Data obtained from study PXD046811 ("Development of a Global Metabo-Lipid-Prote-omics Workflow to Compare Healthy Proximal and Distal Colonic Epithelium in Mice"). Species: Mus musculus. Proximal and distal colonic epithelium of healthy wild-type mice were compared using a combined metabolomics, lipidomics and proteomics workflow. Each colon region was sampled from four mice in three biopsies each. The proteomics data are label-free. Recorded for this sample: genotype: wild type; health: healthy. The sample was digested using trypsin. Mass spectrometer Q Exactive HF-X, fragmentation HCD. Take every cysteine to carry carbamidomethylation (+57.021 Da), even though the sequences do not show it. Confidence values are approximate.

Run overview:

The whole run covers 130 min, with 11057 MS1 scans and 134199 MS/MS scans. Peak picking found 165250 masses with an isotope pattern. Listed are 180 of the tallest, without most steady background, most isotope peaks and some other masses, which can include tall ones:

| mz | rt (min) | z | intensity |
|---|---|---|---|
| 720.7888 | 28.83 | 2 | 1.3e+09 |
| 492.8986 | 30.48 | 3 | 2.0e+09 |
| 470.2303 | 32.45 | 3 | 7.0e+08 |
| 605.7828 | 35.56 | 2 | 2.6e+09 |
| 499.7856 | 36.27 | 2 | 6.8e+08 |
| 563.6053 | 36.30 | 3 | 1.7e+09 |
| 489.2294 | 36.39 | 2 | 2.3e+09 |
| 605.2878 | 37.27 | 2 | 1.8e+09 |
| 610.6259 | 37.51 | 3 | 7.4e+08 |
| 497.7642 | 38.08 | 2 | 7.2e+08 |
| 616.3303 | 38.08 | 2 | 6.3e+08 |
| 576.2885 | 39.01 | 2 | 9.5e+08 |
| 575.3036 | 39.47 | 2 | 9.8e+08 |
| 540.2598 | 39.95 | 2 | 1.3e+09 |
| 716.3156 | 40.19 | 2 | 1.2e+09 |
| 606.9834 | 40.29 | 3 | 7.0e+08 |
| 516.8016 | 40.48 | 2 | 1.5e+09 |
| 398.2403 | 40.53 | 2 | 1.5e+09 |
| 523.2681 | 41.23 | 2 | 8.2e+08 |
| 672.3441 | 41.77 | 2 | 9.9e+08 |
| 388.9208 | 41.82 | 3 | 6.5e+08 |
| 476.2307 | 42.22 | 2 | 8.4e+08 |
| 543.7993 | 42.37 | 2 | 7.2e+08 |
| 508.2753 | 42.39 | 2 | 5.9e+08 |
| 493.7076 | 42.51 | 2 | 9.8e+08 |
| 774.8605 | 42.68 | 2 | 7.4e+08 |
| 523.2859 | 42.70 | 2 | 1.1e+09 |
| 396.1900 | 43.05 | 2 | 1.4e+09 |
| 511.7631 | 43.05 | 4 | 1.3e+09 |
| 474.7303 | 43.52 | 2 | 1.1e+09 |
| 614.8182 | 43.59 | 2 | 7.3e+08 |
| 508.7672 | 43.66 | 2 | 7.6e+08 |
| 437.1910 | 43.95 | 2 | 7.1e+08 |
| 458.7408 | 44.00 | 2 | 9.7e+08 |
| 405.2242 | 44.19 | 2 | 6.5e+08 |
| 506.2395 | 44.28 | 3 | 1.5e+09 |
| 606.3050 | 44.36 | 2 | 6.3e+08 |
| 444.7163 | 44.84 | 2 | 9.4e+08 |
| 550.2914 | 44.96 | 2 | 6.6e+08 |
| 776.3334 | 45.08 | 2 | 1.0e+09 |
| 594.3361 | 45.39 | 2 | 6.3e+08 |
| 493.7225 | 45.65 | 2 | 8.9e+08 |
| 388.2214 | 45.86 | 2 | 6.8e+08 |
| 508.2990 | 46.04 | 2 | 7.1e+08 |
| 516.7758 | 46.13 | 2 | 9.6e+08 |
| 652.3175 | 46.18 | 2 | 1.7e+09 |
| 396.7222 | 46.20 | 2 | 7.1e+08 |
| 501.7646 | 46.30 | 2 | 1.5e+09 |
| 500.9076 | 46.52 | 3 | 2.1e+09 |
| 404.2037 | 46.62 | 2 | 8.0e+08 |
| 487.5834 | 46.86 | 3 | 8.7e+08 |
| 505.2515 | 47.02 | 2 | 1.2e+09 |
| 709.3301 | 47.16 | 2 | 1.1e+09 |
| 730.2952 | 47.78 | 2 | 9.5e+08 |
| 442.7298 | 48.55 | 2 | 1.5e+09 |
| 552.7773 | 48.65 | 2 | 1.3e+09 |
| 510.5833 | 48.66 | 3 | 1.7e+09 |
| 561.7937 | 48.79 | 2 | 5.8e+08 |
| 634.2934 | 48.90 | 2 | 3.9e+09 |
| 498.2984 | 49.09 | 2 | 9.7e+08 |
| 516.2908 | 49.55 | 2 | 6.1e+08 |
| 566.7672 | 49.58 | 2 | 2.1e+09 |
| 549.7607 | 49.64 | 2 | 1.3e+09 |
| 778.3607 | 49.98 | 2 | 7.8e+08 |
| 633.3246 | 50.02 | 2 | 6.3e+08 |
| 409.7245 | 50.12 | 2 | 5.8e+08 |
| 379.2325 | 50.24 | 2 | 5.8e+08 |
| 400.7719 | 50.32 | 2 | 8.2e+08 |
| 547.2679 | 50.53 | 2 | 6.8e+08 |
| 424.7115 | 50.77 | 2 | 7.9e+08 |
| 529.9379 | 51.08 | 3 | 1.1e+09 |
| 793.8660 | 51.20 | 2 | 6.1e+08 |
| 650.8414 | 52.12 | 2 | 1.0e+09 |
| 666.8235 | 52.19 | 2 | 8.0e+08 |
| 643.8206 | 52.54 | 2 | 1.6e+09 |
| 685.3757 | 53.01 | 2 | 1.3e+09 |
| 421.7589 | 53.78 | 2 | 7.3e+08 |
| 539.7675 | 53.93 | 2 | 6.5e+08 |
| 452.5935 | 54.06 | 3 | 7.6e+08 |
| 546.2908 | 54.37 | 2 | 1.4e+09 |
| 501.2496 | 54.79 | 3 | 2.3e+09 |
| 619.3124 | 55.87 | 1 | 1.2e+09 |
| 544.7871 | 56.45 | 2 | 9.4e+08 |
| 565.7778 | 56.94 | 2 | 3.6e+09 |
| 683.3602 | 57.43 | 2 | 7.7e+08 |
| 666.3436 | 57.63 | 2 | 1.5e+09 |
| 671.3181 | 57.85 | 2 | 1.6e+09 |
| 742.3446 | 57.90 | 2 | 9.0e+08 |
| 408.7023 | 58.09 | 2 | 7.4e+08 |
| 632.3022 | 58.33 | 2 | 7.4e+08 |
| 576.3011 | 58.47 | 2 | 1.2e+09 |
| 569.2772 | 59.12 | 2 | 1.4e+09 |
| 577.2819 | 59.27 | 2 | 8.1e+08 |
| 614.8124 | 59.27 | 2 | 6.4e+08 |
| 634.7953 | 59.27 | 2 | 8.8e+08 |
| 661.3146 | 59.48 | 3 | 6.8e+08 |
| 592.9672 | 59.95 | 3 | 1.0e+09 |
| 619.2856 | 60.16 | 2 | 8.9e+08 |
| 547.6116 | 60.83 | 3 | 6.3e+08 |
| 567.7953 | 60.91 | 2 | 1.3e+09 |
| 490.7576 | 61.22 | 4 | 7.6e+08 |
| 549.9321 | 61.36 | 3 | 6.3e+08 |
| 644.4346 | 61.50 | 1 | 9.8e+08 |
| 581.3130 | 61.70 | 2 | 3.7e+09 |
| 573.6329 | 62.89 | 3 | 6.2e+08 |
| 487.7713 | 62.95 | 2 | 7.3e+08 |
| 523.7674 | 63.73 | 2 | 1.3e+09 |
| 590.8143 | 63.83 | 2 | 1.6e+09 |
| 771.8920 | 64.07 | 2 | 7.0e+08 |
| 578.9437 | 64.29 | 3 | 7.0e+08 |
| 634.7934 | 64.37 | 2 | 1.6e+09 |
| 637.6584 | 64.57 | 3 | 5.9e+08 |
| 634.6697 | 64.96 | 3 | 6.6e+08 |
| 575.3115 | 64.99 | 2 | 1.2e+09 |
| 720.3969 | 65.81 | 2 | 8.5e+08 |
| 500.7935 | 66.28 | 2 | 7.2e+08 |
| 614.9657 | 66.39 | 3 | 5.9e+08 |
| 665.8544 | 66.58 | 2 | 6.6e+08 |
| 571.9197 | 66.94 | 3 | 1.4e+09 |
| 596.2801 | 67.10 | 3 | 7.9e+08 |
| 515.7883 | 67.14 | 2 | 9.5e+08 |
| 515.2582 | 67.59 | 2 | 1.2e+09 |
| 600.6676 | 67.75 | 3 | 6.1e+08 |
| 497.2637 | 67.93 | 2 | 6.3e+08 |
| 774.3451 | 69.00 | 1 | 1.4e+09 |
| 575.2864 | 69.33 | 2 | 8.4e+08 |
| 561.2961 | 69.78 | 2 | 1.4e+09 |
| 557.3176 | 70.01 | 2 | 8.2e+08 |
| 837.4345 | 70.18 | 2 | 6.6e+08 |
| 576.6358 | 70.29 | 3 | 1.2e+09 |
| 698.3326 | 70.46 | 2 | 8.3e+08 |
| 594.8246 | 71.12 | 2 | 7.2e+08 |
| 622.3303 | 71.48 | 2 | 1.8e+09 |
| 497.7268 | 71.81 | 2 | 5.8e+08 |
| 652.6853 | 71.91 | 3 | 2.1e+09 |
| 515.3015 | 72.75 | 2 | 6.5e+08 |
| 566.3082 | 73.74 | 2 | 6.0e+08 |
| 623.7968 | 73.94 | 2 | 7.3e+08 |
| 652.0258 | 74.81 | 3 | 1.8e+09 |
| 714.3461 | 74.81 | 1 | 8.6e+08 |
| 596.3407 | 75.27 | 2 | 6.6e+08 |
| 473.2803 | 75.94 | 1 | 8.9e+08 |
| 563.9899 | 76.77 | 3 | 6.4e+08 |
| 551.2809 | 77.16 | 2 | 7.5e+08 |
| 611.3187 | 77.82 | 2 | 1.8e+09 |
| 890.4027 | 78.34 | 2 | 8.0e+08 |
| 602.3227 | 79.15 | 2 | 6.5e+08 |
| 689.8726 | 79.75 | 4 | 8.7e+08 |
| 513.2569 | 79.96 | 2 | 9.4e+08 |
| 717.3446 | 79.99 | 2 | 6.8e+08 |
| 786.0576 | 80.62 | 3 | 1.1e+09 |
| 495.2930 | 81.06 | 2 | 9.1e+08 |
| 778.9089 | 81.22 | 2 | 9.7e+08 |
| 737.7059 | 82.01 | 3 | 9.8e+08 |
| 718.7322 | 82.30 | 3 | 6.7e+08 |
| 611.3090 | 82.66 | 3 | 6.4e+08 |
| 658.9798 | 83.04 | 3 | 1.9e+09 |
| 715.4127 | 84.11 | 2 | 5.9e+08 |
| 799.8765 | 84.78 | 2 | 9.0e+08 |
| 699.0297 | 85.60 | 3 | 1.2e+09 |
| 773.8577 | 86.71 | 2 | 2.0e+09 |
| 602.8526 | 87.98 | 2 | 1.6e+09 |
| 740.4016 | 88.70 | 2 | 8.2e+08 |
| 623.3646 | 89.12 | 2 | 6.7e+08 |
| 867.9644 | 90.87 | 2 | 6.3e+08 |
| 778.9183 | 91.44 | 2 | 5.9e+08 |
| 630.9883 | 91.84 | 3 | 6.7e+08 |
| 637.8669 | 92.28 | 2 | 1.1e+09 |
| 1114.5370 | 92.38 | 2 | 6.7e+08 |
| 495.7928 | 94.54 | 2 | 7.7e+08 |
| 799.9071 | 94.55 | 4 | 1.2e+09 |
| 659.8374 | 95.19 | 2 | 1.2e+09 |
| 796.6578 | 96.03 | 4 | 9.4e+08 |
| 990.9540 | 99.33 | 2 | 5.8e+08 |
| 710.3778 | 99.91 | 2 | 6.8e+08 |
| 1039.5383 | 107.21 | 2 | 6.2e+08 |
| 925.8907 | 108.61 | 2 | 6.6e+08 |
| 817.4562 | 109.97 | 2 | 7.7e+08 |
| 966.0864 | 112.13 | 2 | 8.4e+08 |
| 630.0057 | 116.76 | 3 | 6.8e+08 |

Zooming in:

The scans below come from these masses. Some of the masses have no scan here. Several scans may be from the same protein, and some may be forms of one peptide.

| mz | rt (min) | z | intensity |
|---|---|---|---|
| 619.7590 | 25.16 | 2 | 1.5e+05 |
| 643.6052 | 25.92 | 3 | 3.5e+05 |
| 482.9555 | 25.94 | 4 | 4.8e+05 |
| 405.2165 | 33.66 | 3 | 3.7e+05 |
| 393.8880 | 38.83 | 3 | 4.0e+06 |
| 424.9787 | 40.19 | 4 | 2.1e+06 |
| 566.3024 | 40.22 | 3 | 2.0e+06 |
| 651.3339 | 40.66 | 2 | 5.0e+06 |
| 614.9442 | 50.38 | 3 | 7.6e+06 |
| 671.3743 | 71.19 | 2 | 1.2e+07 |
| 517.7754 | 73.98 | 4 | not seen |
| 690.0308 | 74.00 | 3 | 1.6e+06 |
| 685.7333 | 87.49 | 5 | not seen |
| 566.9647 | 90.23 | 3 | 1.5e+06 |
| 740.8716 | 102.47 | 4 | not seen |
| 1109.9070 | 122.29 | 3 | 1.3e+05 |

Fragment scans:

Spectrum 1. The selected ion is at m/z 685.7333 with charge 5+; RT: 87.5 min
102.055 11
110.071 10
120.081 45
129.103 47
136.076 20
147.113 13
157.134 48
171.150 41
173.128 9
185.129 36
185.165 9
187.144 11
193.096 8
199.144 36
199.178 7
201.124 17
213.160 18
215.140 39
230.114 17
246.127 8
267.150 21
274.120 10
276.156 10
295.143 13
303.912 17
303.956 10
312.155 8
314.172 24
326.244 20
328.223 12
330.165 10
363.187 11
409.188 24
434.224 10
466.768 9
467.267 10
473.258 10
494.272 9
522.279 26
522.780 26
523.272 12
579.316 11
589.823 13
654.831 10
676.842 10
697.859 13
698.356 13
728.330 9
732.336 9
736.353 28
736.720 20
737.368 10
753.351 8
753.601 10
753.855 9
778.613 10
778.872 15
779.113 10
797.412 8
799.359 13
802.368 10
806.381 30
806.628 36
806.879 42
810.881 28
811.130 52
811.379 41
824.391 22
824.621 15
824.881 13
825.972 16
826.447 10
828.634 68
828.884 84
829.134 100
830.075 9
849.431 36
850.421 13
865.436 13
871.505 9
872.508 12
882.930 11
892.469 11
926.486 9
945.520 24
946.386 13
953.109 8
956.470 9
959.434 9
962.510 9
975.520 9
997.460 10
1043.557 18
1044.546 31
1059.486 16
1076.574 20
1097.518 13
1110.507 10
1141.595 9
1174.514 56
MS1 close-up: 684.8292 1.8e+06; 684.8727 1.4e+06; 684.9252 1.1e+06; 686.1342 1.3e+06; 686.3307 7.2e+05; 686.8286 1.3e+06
Peak assignments: 147.11 is y(1) +K; 892.47 is y(7); 589.82 is y(10)++ +SAK; 697.86 is y(12)++ +SE; 956.47 is y(16)++; 830.08 is y(20)+++; 185.13 is b(2) +LA; 314.17 is b(3) +E; 959.43 is b(15)++; 1059.49 is b(17)++ +LS; 802.37 is b(20)+++ +ESA; 129.10 is y(1)-H2O; 157.13 is a(2); 102.06 is imm E; 110.07 is imm H; 120.08 is imm F; 698.36 is y(12)++ iso1
Leading candidate: LAETHQQECCQKFEQLSESAKEELINFK
Certainty: very likely
Runners-up: none found
Source protein: Sorting nexin-5 (Snx5, Q9D8U8)

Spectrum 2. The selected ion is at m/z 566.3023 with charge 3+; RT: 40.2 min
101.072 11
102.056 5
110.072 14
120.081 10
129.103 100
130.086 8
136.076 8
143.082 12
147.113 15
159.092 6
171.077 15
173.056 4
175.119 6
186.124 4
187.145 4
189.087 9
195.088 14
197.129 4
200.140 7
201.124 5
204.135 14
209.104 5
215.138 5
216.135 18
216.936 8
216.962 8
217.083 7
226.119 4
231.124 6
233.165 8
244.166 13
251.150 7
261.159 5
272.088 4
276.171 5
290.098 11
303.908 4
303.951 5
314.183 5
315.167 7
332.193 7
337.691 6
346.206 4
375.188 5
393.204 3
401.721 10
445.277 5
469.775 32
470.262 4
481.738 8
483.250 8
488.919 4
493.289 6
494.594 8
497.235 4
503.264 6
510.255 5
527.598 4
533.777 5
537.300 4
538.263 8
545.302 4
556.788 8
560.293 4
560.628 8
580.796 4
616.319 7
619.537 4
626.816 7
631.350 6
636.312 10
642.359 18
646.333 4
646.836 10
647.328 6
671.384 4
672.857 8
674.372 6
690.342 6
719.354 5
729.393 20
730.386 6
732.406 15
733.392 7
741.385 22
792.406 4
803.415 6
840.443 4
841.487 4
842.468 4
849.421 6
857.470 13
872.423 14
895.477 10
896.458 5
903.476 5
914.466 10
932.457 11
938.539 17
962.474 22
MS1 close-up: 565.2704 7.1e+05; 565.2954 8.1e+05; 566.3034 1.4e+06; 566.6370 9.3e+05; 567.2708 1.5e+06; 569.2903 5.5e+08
Peak assignments: 147.11 is y(1) +K; 204.14 is y(2) +G; 332.19 is y(3) +Q; 445.28 is y(4) +I; 631.35 is y(5) +W; 732.41 is y(6) +T; 895.48 is y(7) +Y; 580.80 is y(9)++ +HQ; 616.32 is y(10)++ +A; 672.86 is y(11)++ +L; 741.39 is y(12)++ +H; 494.59 is y(12)+++; 216.14 is b(2) +SK; 674.37 is b(6); 337.69 is b(6)++; 401.72 is b(7)++ +Q; 483.25 is b(8)++ +Y; 533.78 is b(9)++ +T; 626.82 is b(10)++ +W; 129.10 is y(1)-H2O; 130.09 is y(1)-NH3; 186.12 is y(2)-H2O; 314.18 is y(3)-H2O; 315.17 is y(3)-NH3; 503.26 is y(8)-H2O++; 393.20 is b(7)-NH3++; 560.29 is precursor-H2O+++; 560.63 is precursor-NH3+++; 101.07 is imm Q; 110.07 is imm H; 136.08 is imm Y; 159.09 is imm W
Leading candidate: SKHLAHQYTWIQGK
Certainty: near certain
Runners-up: none found
Source protein: ADP-ribosyl cyclase/cyclic ADP-ribose hydrolase 1 (Cd38, P56528)

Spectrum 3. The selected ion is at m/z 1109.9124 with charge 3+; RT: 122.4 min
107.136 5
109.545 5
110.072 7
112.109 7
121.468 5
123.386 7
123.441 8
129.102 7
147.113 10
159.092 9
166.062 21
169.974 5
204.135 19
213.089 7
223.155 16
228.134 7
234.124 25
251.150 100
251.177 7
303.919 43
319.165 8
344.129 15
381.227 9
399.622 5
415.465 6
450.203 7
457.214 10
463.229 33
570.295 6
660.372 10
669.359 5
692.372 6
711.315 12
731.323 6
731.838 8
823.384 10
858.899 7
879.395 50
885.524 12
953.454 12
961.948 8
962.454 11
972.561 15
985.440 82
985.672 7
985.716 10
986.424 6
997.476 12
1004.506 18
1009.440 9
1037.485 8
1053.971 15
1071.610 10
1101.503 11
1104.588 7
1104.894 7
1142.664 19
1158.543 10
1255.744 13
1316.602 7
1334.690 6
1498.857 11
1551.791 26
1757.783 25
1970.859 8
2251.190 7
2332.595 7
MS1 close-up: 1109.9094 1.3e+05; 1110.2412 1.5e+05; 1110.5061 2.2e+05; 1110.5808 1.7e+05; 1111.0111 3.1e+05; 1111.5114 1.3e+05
Peak assignments: 147.11 is y(1) +K; 660.37 is y(6); 885.52 is y(8) +PK; 972.56 is y(9) +S; 1071.61 is y(10) +V; 1142.66 is y(11) +A; 1255.74 is y(12) +I; 1498.86 is y(14) +GW; 1158.54 is b(11); 731.32 is b(14)++ +SES; 823.38 is b(16)++ +IA; 858.90 is b(17)++ +A; 1334.69 is b(26)++; 129.10 is y(1)-H2O; 110.07 is imm H; 159.09 is imm W
Leading candidate: GSNMFNHLSAVSESIAALGWIAVSPKPGPYVK
Certainty: very likely
Runners-up: none found
Source protein: Adenylyl cyclase-associated protein 2 (Cap2, Q9CYT6)
Likely also present: LHPDPGTWESFLENFMDGK [z=2] - 204.14 is y(2); 251.15 is b(2); 319.17 is y(3); 450.20 is y(4); 463.23 is b(4); 711.32 is y(6); 1757.78 is y(15)

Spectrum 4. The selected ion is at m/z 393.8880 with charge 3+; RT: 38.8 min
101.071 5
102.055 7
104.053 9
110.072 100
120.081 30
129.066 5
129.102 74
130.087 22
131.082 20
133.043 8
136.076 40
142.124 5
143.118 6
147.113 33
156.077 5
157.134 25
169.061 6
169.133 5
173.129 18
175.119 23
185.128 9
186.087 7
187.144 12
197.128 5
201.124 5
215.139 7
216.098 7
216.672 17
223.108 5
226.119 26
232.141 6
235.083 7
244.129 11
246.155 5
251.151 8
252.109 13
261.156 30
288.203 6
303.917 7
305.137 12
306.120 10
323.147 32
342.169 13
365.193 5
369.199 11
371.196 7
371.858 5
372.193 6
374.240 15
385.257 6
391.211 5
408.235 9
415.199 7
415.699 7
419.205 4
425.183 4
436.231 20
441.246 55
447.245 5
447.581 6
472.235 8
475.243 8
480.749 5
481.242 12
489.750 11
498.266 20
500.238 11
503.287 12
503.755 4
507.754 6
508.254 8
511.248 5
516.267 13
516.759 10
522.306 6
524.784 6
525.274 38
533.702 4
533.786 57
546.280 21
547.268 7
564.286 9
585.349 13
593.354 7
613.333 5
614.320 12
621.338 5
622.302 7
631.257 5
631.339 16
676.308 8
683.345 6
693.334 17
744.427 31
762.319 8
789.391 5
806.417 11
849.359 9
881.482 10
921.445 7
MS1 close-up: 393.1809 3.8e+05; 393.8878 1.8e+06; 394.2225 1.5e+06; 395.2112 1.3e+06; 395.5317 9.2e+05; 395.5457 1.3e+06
Peak assignments: 147.11 is y(1) +K; 261.16 is y(2) +N; 131.08 is y(2)++; 374.24 is y(3) +L; 503.29 is y(4) +E; 631.34 is y(5) +Q; 744.43 is y(6) +L; 881.48 is y(7) +H; 441.25 is y(7)++; 498.27 is y(8)++ +N; 533.79 is y(9)++ +A; 185.13 is b(2) +IA; 436.23 is b(4) +NH; 806.42 is b(7) +LQE; 129.10 is y(1)-H2O; 130.09 is y(1)-NH3; 244.13 is y(2)-NH3; 613.33 is y(5)-H2O; 614.32 is y(5)-NH3; 489.75 is y(8)-NH3++; 524.78 is y(9)-H2O++; 525.27 is y(9)-NH3++; 419.21 is b(4)-NH3; 789.39 is b(7)-NH3; 157.13 is a(2); 408.24 is a(4); 186.09 is int(AN); 251.15 is int(HL); 252.11 is int(NH); 323.15 is int(ANH); 365.19 is int(NHL); 371.20 is int(LQE); 508.25 is int(HLQE); 101.07 is imm Q; 102.06 is imm E; 110.07 is imm H
Leading candidate: IANHLQELNK
Certainty: near certain
Runners-up: none found
Source protein: BAG family molecular chaperone regulator 1 (Bag1, Q60739)

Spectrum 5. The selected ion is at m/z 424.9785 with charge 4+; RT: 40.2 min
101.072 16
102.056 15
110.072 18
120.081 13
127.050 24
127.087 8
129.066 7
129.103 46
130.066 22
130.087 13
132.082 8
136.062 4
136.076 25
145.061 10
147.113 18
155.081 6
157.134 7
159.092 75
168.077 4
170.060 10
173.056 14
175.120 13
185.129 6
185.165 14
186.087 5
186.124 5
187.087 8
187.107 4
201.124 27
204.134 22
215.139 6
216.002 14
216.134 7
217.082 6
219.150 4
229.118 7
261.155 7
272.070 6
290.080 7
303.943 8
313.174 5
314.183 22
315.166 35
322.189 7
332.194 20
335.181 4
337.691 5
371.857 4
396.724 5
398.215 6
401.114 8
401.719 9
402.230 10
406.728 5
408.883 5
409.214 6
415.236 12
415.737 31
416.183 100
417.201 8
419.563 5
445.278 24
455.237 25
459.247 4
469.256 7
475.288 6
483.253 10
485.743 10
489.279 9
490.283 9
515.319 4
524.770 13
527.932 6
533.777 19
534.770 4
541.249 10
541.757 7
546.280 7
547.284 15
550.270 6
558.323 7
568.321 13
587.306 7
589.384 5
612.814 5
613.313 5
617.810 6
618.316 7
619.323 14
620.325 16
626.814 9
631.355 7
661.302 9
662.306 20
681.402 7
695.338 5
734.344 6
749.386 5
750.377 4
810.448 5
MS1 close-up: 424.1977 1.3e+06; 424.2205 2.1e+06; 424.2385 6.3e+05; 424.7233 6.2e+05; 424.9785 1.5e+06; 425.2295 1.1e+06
Same neutral mass as scan 2, in a different charge state and at about the same time. Shared peaks include scan 2's b(8)++, b(9)++, b(10)++, y(1), y(2), y(3), y(4) and y(5).
Peak assignments: 147.11 is y(1) +K; 204.13 is y(2) +G; 332.19 is y(3) +Q; 445.28 is y(4) +I; 631.36 is y(5) +W; 216.13 is b(2) +SK; 337.69 is b(6)++; 401.72 is b(7)++ +Q; 483.25 is b(8)++ +Y; 533.78 is b(9)++ +T; 626.81 is b(10)++ +W; 129.10 is y(1)-H2O; 130.09 is y(1)-NH3; 186.12 is y(2)-H2O; 187.11 is y(2)-NH3; 314.18 is y(3)-H2O; 315.17 is y(3)-NH3; 335.18 is b(3)-H2O; 524.77 is b(9)-H2O++; 617.81 is b(10)-H2O++; 322.19 is int(HLA); 459.25 is int(HLAH); 101.07 is imm Q; 110.07 is imm H; 136.08 is imm Y; 159.09 is imm W; 618.32 is b(10)-H2O++ iso1
Leading candidate: SKHLAHQYTWIQGK
Certainty: near certain
Runners-up: none found
Source protein: ADP-ribosyl cyclase/cyclic ADP-ribose hydrolase 1 (Cd38, P56528)
Likely also present: GDECELLGHNK [z=3] - 173.06 is b(2); 261.16 is y(2); 398.22 is y(3); 455.24 is y(4); 568.32 is y(5); 681.40 is y(6); 810.45 is y(7)

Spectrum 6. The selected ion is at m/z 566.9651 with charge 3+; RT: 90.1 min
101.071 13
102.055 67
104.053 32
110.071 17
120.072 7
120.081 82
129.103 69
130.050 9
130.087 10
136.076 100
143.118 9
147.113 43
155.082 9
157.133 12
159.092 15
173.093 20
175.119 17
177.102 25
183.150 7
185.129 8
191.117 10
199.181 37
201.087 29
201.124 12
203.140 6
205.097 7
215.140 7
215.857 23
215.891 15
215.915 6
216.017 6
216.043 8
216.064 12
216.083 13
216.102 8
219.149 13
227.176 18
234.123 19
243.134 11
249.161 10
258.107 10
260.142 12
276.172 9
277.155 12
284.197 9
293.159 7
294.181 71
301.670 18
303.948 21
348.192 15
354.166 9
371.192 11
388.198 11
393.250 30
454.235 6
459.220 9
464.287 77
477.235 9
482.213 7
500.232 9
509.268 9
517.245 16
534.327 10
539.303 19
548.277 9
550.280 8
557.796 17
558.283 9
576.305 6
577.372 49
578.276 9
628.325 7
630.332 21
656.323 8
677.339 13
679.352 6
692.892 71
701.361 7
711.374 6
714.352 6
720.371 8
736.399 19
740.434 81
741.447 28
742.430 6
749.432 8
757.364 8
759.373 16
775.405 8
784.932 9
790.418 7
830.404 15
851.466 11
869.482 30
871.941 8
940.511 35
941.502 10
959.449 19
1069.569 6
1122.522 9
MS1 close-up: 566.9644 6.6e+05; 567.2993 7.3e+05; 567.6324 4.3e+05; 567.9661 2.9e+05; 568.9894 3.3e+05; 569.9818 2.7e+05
Peak assignments: 147.11 is y(1) +K; 294.18 is y(2) +F; 393.25 is y(3) +V; 464.29 is y(4) +A; 577.37 is y(5) +L; 740.43 is y(6) +Y; 869.48 is y(7) +E; 940.51 is y(8) +A; 1069.57 is y(9) +E; 720.37 is y(12)++ +QEL; 260.14 is b(2) +MK; 388.20 is b(3) +Q; 517.25 is b(4) +E; 630.33 is b(5) +L; 759.37 is b(6) +E; 830.40 is b(7) +A; 959.45 is b(8) +E; 1122.52 is b(9) +Y; 129.10 is y(1)-H2O; 130.09 is y(1)-NH3; 276.17 is y(2)-H2O; 277.16 is y(2)-NH3; 851.47 is y(7)-H2O; 711.37 is y(12)-H2O++; 775.41 is y(13)-H2O++; 157.13 is int(LA-CO); 173.09 is int(EA-CO); 185.13 is int(LA); 201.09 is int(EA); 215.14 is int(EL-CO); 243.13 is int(EL); 258.11 is int(QE); 284.20 is int(LAV); 348.19 is int(YLA); 371.19 is int(QEL); 477.24 is int(AEYL); 500.23 is int(QELE); 101.07 is imm Q; 102.06 is imm E; 104.05 is imm M; 120.08 is imm F; 136.08 is imm Y
Leading candidate: MKQELEAEYLAVFK
Certainty: near certain
Runners-up: none found
Source protein: Sorting nexin-5 (Snx5, Q9D8U8)

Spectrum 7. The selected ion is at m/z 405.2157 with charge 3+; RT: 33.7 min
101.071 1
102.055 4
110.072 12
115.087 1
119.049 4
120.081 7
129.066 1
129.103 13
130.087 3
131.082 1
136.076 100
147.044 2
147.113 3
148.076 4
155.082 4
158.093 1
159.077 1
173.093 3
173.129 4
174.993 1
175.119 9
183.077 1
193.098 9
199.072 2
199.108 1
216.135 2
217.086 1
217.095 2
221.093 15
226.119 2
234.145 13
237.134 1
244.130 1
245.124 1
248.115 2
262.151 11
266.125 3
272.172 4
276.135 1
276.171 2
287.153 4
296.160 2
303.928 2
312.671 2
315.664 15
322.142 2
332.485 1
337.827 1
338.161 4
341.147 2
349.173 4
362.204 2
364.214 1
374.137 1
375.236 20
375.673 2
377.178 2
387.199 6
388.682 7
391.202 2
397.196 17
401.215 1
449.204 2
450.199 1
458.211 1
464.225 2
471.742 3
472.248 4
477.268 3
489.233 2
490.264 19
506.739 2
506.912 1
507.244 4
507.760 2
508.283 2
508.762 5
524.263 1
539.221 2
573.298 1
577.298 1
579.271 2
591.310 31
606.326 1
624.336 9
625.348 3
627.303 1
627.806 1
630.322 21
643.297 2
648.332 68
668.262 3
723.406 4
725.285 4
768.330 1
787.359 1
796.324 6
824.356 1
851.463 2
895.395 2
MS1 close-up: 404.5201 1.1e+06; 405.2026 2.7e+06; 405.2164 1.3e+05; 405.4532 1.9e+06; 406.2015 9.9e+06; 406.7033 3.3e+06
Peak assignments: 175.12 is y(1) +R; 272.17 is y(2) +P; 387.20 is y(3) +D; 524.26 is y(4) +H; 276.17 is b(2) +KF; 591.31 is b(5) +SVE; 296.16 is b(5)++; 471.74 is b(8)++ +VHD; 158.09 is y(1)-NH3; 573.30 is b(5)-H2O; 287.15 is b(5)-H2O++; 102.06 is imm E; 110.07 is imm H; 120.08 is imm F
Leading candidate: KFSVEVHDPR
Certainty: very likely
Runners-up: none found
Source protein: Isoform 2 of FERM domain-containing protein 4A (Frmd4a, Q8BIE6-2) (or a close relative)
Likely also present: VGAHGSEEGAVFKDSK [z=4] - 147.11 is y(1); 234.15 is y(2); 349.17 is y(3); 477.27 is y(4); 624.34 is y(5); 723.41 is y(6); 824.36 is b(9); 851.46 is y(8); 895.40 is b(10)

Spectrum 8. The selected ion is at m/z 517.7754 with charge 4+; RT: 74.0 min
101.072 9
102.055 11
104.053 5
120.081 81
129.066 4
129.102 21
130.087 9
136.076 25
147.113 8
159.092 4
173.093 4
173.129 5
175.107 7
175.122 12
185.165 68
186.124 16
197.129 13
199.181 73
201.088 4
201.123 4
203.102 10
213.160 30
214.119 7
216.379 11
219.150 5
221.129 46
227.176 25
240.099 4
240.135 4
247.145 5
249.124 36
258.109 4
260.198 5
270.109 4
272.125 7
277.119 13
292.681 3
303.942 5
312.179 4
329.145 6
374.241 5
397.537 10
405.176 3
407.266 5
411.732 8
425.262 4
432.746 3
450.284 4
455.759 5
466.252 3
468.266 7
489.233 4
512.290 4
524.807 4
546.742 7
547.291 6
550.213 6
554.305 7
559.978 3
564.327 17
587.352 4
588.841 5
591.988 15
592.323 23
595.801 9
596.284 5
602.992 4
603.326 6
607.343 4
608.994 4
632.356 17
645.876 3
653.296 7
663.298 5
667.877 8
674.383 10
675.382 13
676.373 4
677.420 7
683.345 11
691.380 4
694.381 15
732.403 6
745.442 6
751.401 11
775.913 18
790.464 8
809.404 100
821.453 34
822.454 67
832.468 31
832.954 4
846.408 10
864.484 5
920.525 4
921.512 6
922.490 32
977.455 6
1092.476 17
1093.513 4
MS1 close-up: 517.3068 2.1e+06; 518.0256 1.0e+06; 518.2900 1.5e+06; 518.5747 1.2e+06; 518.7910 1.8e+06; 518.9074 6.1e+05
Peak assignments: 175.12 is y(1) +R; 450.28 is y(3) +FK; 564.33 is y(4) +N; 677.42 is y(5) +I; 588.84 is y(9)++; 667.88 is y(11)++ +SA; 732.40 is y(12)++ +E; 775.91 is y(13)++ +S; 832.47 is y(14)++ +L; 277.12 is b(2) +FE; 405.18 is b(3) +Q; 547.29 is y(4)-NH3; 249.12 is a(2); 101.07 is imm Q; 102.06 is imm E; 120.08 is imm F
Leading candidate: FEQLSESAKEELINFKR
Certainty: near certain
Runners-up: none found
Source protein: Sorting nexin-5 (Snx5, Q9D8U8)
Likely also present: LVFSNVNLK [z=2] - 147.11 is y(1); 213.16 is b(2); 260.20 is y(2); 374.24 is y(3); 587.35 is y(5); 674.38 is y(6); 821.45 is y(7); 920.53 is y(8)

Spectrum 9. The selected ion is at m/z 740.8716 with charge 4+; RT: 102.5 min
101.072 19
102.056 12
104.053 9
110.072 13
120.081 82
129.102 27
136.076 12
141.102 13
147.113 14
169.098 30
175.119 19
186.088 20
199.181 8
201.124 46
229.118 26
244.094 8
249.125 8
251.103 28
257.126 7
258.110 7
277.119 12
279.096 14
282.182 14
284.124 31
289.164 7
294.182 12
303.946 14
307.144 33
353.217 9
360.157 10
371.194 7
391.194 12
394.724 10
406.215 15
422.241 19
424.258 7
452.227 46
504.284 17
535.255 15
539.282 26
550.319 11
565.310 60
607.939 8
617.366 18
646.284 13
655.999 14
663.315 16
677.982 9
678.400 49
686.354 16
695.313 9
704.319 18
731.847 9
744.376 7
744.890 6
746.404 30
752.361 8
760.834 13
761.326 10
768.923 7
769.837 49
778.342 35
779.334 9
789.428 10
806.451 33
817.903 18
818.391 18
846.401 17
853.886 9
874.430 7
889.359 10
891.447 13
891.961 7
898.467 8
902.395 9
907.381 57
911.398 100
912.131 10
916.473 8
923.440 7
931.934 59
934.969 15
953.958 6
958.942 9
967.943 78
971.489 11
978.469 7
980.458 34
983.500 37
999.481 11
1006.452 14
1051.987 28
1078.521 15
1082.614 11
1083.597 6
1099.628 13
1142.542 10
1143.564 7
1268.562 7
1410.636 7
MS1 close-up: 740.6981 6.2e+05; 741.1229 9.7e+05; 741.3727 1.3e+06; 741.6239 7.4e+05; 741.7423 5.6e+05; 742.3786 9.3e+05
Peak assignments: 175.12 is y(1) +R; 289.16 is y(2) +N; 452.23 is y(3) +Y; 565.31 is y(4) +L; 678.40 is y(5) +I; 806.45 is y(6) +Q; 1099.63 is y(9) +PPV; 550.32 is y(9)++; 229.12 is b(2) +DL; 360.16 is b(3) +M; 1410.64 is b(12); 891.45 is b(23)+++; 789.43 is y(6)-NH3; 1082.61 is y(9)-NH3; 201.12 is a(2); 284.12 is int(ADP); 294.18 is int(PPV); 422.24 is int(PPVQ); 504.28 is int(ILYN); 101.07 is imm Q; 104.05 is imm M; 110.07 is imm H; 136.08 is imm Y
Leading candidate: DLMLM(ox)SHLQDN(-nh3)IQHADPPVQILYNR
Certainty: long shot
Runners-up: DLMLM(ox)SHLQ(-nh3)DNIQHADPPVQILYNR (long shot); DLMLM(ox)SHLQDNIQ(-nh3)HADPPVQILYNR (long shot)
The doubt is over which residue is modified.
Source protein: Eukaryotic translation initiation factor 3 subunit C (Eif3c, Q8R1B4), if the peptide is right

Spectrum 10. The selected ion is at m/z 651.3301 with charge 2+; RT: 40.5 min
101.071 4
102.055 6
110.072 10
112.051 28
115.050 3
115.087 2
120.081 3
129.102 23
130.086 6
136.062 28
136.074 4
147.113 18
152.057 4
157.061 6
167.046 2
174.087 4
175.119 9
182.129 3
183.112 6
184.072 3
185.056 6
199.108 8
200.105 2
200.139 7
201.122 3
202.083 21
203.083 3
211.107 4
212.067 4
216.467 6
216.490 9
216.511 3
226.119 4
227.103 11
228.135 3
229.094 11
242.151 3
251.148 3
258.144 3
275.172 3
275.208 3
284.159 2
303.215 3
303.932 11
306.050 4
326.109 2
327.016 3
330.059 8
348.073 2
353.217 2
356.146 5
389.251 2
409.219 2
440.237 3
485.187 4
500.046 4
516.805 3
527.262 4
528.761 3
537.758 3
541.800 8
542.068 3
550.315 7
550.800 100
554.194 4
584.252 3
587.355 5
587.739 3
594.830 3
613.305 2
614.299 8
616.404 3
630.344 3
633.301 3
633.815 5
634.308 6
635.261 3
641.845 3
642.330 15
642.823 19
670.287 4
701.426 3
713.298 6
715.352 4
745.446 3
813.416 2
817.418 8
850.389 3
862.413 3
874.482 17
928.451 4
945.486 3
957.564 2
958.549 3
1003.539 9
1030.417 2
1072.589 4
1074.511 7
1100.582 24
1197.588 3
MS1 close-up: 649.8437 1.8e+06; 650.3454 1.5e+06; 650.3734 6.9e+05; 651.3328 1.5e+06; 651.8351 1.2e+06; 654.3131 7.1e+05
Peak assignments: 147.11 is y(1) +K; 275.21 is y(2) +K; 616.40 is y(5) +VEL; 745.45 is y(6) +E; 874.48 is y(7) +E; 1003.54 is y(8) +E; 1100.58 is y(9) +P; 550.80 is y(9)++; 202.08 is b(2) +SN; 129.10 is y(1)-H2O; 130.09 is y(1)-NH3; 184.07 is b(2)-H2O; 185.06 is b(2)-NH3; 174.09 is a(2); 642.33 is precursor-H2O++; 642.82 is precursor-NH3++; 356.15 is int(PEE); 485.19 is int(PEEE); 713.30 is int(PEEEVE); 102.06 is imm E; 203.08 is b(2) iso1
Leading candidate: SNPEEEVELKK
Certainty: very likely
Runners-up: none found
Source protein: BAG family molecular chaperone regulator 1 (Bag1, Q60739)

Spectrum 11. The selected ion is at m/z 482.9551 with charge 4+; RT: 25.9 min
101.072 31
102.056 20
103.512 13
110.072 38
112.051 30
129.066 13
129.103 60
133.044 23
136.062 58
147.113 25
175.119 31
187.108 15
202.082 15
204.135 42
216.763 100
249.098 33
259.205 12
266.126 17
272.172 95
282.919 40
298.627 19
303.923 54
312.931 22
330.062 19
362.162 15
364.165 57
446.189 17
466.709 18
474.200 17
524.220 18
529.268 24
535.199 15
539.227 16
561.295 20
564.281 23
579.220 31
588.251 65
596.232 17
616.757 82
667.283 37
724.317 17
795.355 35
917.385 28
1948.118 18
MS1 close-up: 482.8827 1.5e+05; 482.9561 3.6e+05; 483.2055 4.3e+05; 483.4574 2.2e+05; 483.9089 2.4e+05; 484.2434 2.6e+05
Peak assignments: 147.11 is y(1) +K; 204.14 is y(2) +G; 364.17 is y(3) +C; 564.28 is y(5) +SI; 724.32 is y(6) +C; 795.36 is y(7) +A; 466.71 is y(8)++ +H; 524.22 is y(9)++ +D; 588.25 is y(11)++ +GA; 616.76 is y(12)++ +G; 667.28 is y(13)++ +T; 266.13 is b(2) +QH; 596.23 is b(5) +NTD; 298.63 is b(5)++; 129.10 is y(1)-H2O; 187.11 is y(2)-NH3; 249.10 is b(2)-NH3; 362.16 is b(3)-H2O; 579.22 is b(5)-NH3; 101.07 is a(1); 129.07 is int(GA); 110.07 is imm H; 133.04 is imm C(cam)
Leading candidate: QHNTDTGGADHACSICGK
Certainty: near certain
Runners-up: none found
Source protein: Ras-responsive element-binding protein 1 (Rreb1, Q3UH06)

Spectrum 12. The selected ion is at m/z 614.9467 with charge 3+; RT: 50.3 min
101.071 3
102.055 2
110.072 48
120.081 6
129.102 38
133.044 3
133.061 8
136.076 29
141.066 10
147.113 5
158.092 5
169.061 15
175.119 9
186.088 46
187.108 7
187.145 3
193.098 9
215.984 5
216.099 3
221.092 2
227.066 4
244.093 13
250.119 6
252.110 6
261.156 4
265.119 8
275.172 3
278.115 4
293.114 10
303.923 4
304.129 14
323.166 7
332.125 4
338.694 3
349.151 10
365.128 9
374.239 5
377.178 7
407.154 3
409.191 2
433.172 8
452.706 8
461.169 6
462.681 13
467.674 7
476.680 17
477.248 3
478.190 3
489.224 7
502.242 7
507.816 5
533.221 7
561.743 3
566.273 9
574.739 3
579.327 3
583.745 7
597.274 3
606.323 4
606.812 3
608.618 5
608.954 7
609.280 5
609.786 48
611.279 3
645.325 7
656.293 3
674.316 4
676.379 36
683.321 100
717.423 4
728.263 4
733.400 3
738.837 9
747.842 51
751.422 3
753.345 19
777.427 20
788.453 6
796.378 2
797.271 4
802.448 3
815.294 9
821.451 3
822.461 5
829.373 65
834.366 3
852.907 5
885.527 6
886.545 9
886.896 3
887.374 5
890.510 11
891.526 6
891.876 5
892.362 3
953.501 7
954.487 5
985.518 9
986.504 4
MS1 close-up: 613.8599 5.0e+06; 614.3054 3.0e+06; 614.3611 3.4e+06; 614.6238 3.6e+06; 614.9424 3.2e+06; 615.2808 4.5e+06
Peak assignments: 175.12 is y(1) +R; 489.22 is y(4) +PGC; 645.33 is y(5) +R; 323.17 is y(5)++; 409.19 is y(7)++ +GD; 452.71 is y(8)++ +S; 502.24 is y(9)++ +V; 566.27 is y(10)++ +Q; 609.79 is y(11)++ +S; 683.32 is y(12)++ +F; 747.84 is y(13)++ +E; 829.37 is y(14)++ +Y; 186.09 is b(2) +AN; 349.15 is b(3) +Y; 478.19 is b(4) +E; 887.37 is y(8)-NH3; 674.32 is y(12)-H2O++; 738.84 is y(13)-H2O++; 169.06 is b(2)-NH3; 332.13 is b(3)-NH3; 461.17 is b(4)-NH3; 158.09 is a(2); 187.11 is int(VS); 216.10 is int(SQ); 250.12 is int(NY-CO); 265.12 is int(YE-CO); 278.12 is int(NY); 293.11 is int(YE); 407.15 is int(NYE); 101.07 is imm Q; 102.06 is imm E; 120.08 is imm F; 133.04 is imm C(cam); 136.08 is imm Y
Leading candidate: ANYEFSQVSGDRPGCR
Certainty: near certain
Runners-up: none found
Source protein: ADP-ribosyl cyclase/cyclic ADP-ribose hydrolase 1 (Cd38, P56528)
Likely also present: HNNCMASHLTPAVYAR [z=3] - 252.11 is b(2); 579.33 is y(5); 676.38 is y(6); 728.26 is b(6); 777.43 is y(7); 815.29 is b(7); 890.51 is y(8)

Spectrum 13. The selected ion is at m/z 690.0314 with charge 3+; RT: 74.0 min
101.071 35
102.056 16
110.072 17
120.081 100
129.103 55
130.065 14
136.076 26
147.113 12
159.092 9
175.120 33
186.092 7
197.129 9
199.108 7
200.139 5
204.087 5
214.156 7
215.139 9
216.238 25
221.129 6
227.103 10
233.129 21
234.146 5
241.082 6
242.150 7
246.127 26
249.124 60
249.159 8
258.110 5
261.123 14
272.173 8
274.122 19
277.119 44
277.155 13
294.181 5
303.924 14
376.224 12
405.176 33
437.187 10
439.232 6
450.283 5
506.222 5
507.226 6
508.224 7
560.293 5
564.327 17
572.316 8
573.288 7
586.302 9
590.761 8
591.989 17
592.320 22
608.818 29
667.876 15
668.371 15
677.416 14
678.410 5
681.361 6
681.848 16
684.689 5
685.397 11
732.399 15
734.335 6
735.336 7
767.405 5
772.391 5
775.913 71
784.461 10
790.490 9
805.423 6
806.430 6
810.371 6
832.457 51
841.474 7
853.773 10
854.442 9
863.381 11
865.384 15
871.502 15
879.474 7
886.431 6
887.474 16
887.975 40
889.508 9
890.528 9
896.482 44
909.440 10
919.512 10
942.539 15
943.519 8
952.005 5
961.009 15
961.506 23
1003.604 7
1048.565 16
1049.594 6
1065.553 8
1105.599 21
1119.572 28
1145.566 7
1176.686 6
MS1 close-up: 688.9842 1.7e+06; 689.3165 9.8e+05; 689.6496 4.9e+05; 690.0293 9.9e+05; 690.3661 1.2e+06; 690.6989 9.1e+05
Same neutral mass as scan 8, in a different charge state and at about the same time. The peaks in common include that scan's y(1), y(3), y(4), y(5), y(11)++, y(12)++, y(13)++ and y(14)++.
Peak assignments: 175.12 is y(1) +R; 450.28 is y(3) +FK; 564.33 is y(4) +N; 677.42 is y(5) +I; 790.49 is y(6) +L; 1176.69 is y(9) +KEE; 667.88 is y(11)++ +SA; 732.40 is y(12)++ +E; 775.91 is y(13)++ +S; 832.46 is y(14)++ +L; 896.48 is y(15)++ +Q; 961.01 is y(16)++ +E; 277.12 is b(2) +FE; 405.18 is b(3) +Q; 734.34 is b(6) +LSE; 767.41 is y(13)-NH3++; 887.47 is y(15)-H2O++; 887.98 is y(15)-NH3++; 952.01 is y(16)-H2O++; 249.12 is a(2); 200.14 is int(AK); 214.16 is int(QL-CO); 242.15 is int(QL); 258.11 is int(EQ); 101.07 is imm Q; 102.06 is imm E; 120.08 is imm F; 961.51 is y(16)++ iso1
Leading candidate: FEQLSESAKEELINFKR
Certainty: near certain
Runners-up: none found
Source protein: Sorting nexin-5 (Snx5, Q9D8U8)
Likely also present: CLYASVLTAQPR [z=2] - 272.17 is y(2); 274.12 is b(2); 437.19 is b(3); 508.22 is b(4); 572.32 is y(5); 685.40 is y(6); 871.50 is y(8); 942.54 is y(9); 1105.60 is y(10)

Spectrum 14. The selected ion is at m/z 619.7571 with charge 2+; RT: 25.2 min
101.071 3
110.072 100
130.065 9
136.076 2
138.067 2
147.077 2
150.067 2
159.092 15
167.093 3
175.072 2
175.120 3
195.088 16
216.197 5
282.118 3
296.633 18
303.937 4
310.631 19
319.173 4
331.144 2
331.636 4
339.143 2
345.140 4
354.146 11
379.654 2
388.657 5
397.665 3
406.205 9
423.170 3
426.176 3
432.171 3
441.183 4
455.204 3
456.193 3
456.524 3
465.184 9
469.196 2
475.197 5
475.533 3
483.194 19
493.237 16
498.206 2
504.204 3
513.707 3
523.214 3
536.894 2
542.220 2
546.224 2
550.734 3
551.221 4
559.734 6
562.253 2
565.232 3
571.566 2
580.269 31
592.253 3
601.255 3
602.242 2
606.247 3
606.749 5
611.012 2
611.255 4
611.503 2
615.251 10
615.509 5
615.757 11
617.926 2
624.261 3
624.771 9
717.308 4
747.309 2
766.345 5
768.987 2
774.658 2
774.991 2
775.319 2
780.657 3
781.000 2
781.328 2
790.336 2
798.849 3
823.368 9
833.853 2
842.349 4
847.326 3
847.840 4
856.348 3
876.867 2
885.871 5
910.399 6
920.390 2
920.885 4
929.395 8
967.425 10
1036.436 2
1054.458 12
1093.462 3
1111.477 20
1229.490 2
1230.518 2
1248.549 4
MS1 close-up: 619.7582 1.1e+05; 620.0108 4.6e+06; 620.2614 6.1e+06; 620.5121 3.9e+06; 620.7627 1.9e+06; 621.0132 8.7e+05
Peak assignments: 147.08 is y(1) +Q; 195.09 is b(2) +HG; 282.12 is b(3) +S; 339.14 is b(4) +G; 426.18 is b(5) +S; 483.19 is b(6) +G; 611.26 is b(7) +Q; 523.21 is y(5)-H2O; 465.18 is b(6)-H2O; 167.09 is a(2); 101.07 is imm Q; 110.07 is imm H; 136.08 is imm Y
Leading candidate: HGSGSGQSSSYGQ
Certainty: toss-up
Runners-up: none found
Source protein: Hornerin (HRNR, Q86YZ3, Homo sapiens), a common contaminant, if the peptide is right

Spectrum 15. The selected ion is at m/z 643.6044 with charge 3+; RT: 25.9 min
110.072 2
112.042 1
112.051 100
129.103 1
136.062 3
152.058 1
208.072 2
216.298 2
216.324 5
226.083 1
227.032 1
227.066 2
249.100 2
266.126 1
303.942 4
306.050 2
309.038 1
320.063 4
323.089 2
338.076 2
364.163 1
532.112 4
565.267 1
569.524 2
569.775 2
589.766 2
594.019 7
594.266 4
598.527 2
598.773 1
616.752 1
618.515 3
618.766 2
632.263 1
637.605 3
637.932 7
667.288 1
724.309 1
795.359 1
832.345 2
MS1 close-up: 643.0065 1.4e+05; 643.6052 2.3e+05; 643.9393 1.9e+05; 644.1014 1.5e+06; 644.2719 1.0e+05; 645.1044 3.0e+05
Same neutral mass as scan 11, at another charge and at about the same time. Shared peaks include that scan's b(2), y(3), y(6), y(7), y(12)++ and y(13)++.
Peak assignments: 364.16 is y(3) +CGK; 724.31 is y(6) +CSI; 795.36 is y(7) +A; 616.75 is y(12)++; 667.29 is y(13)++ +T; 832.35 is y(16)++ +NTD; 266.13 is b(2) +QH; 129.10 is y(1)-H2O; 249.10 is b(2)-NH3; 637.61 is precursor-H2O+++; 637.93 is precursor-NH3+++; 110.07 is imm H
Leading candidate: QHNTDTGGADHACSICGK
Certainty: very likely
Runners-up: none found
Source protein: Ras-responsive element-binding protein 1 (Rreb1, Q3UH06)

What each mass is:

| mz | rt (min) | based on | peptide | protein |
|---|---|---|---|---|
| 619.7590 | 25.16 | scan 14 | HGSGSGQSSSYGQ (uncertain) | HRNR of Homo sapiens, a contaminant, if the peptide is right |
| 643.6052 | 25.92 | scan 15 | QHNTDTGGADHACSICGK | Rreb1 |
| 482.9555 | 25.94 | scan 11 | QHNTDTGGADHACSICGK | Rreb1 |
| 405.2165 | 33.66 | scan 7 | KFSVEVHDPR | Frmd4a (or a close relative) |
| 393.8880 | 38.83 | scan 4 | IANHLQELNK | Bag1 |
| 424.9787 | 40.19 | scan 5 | SKHLAHQYTWIQGK | Cd38 |
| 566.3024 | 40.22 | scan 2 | SKHLAHQYTWIQGK | Cd38 |
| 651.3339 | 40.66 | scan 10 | SNPEEEVELKK | Bag1 |
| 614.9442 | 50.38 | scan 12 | ANYEFSQVSGDRPGCR | Cd38 |
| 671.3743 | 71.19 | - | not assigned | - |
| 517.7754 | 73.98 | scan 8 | FEQLSESAKEELINFKR | Snx5 |
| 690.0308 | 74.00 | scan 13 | FEQLSESAKEELINFKR | Snx5 |
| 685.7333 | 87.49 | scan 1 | LAETHQQECCQKFEQLSESAKEELINFK | Snx5 |
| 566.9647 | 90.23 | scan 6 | MKQELEAEYLAVFK | Snx5 |
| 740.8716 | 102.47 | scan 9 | DLMLM(ox)SHLQDN(-nh3)IQHADPPVQILYNR (only a guess) | Eif3c, if the peptide is right |
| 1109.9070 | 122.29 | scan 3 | GSNMFNHLSAVSESIAALGWIAVSPKPGPYVK | Cap2 |

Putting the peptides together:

- Scans 1, 6, 8 and 13: 3 peptides of Sorting nexin-5 (Snx5, Q9D8U8). These scans cover residues 124-137 and 338-366 of its 404 residues.
- Scans 2, 5 and 12: 2 peptides of ADP-ribosyl cyclase/cyclic ADP-ribose hydrolase 1 (Cd38, P56528). These scans cover residues 2-17 and 132-145 of its 304 residues.
- Scans 4 and 10: 2 peptides of BAG family molecular chaperone regulator 1 (Bag1, Q60739). These scans cover residues 232-242 and 253-262 of its 355 residues.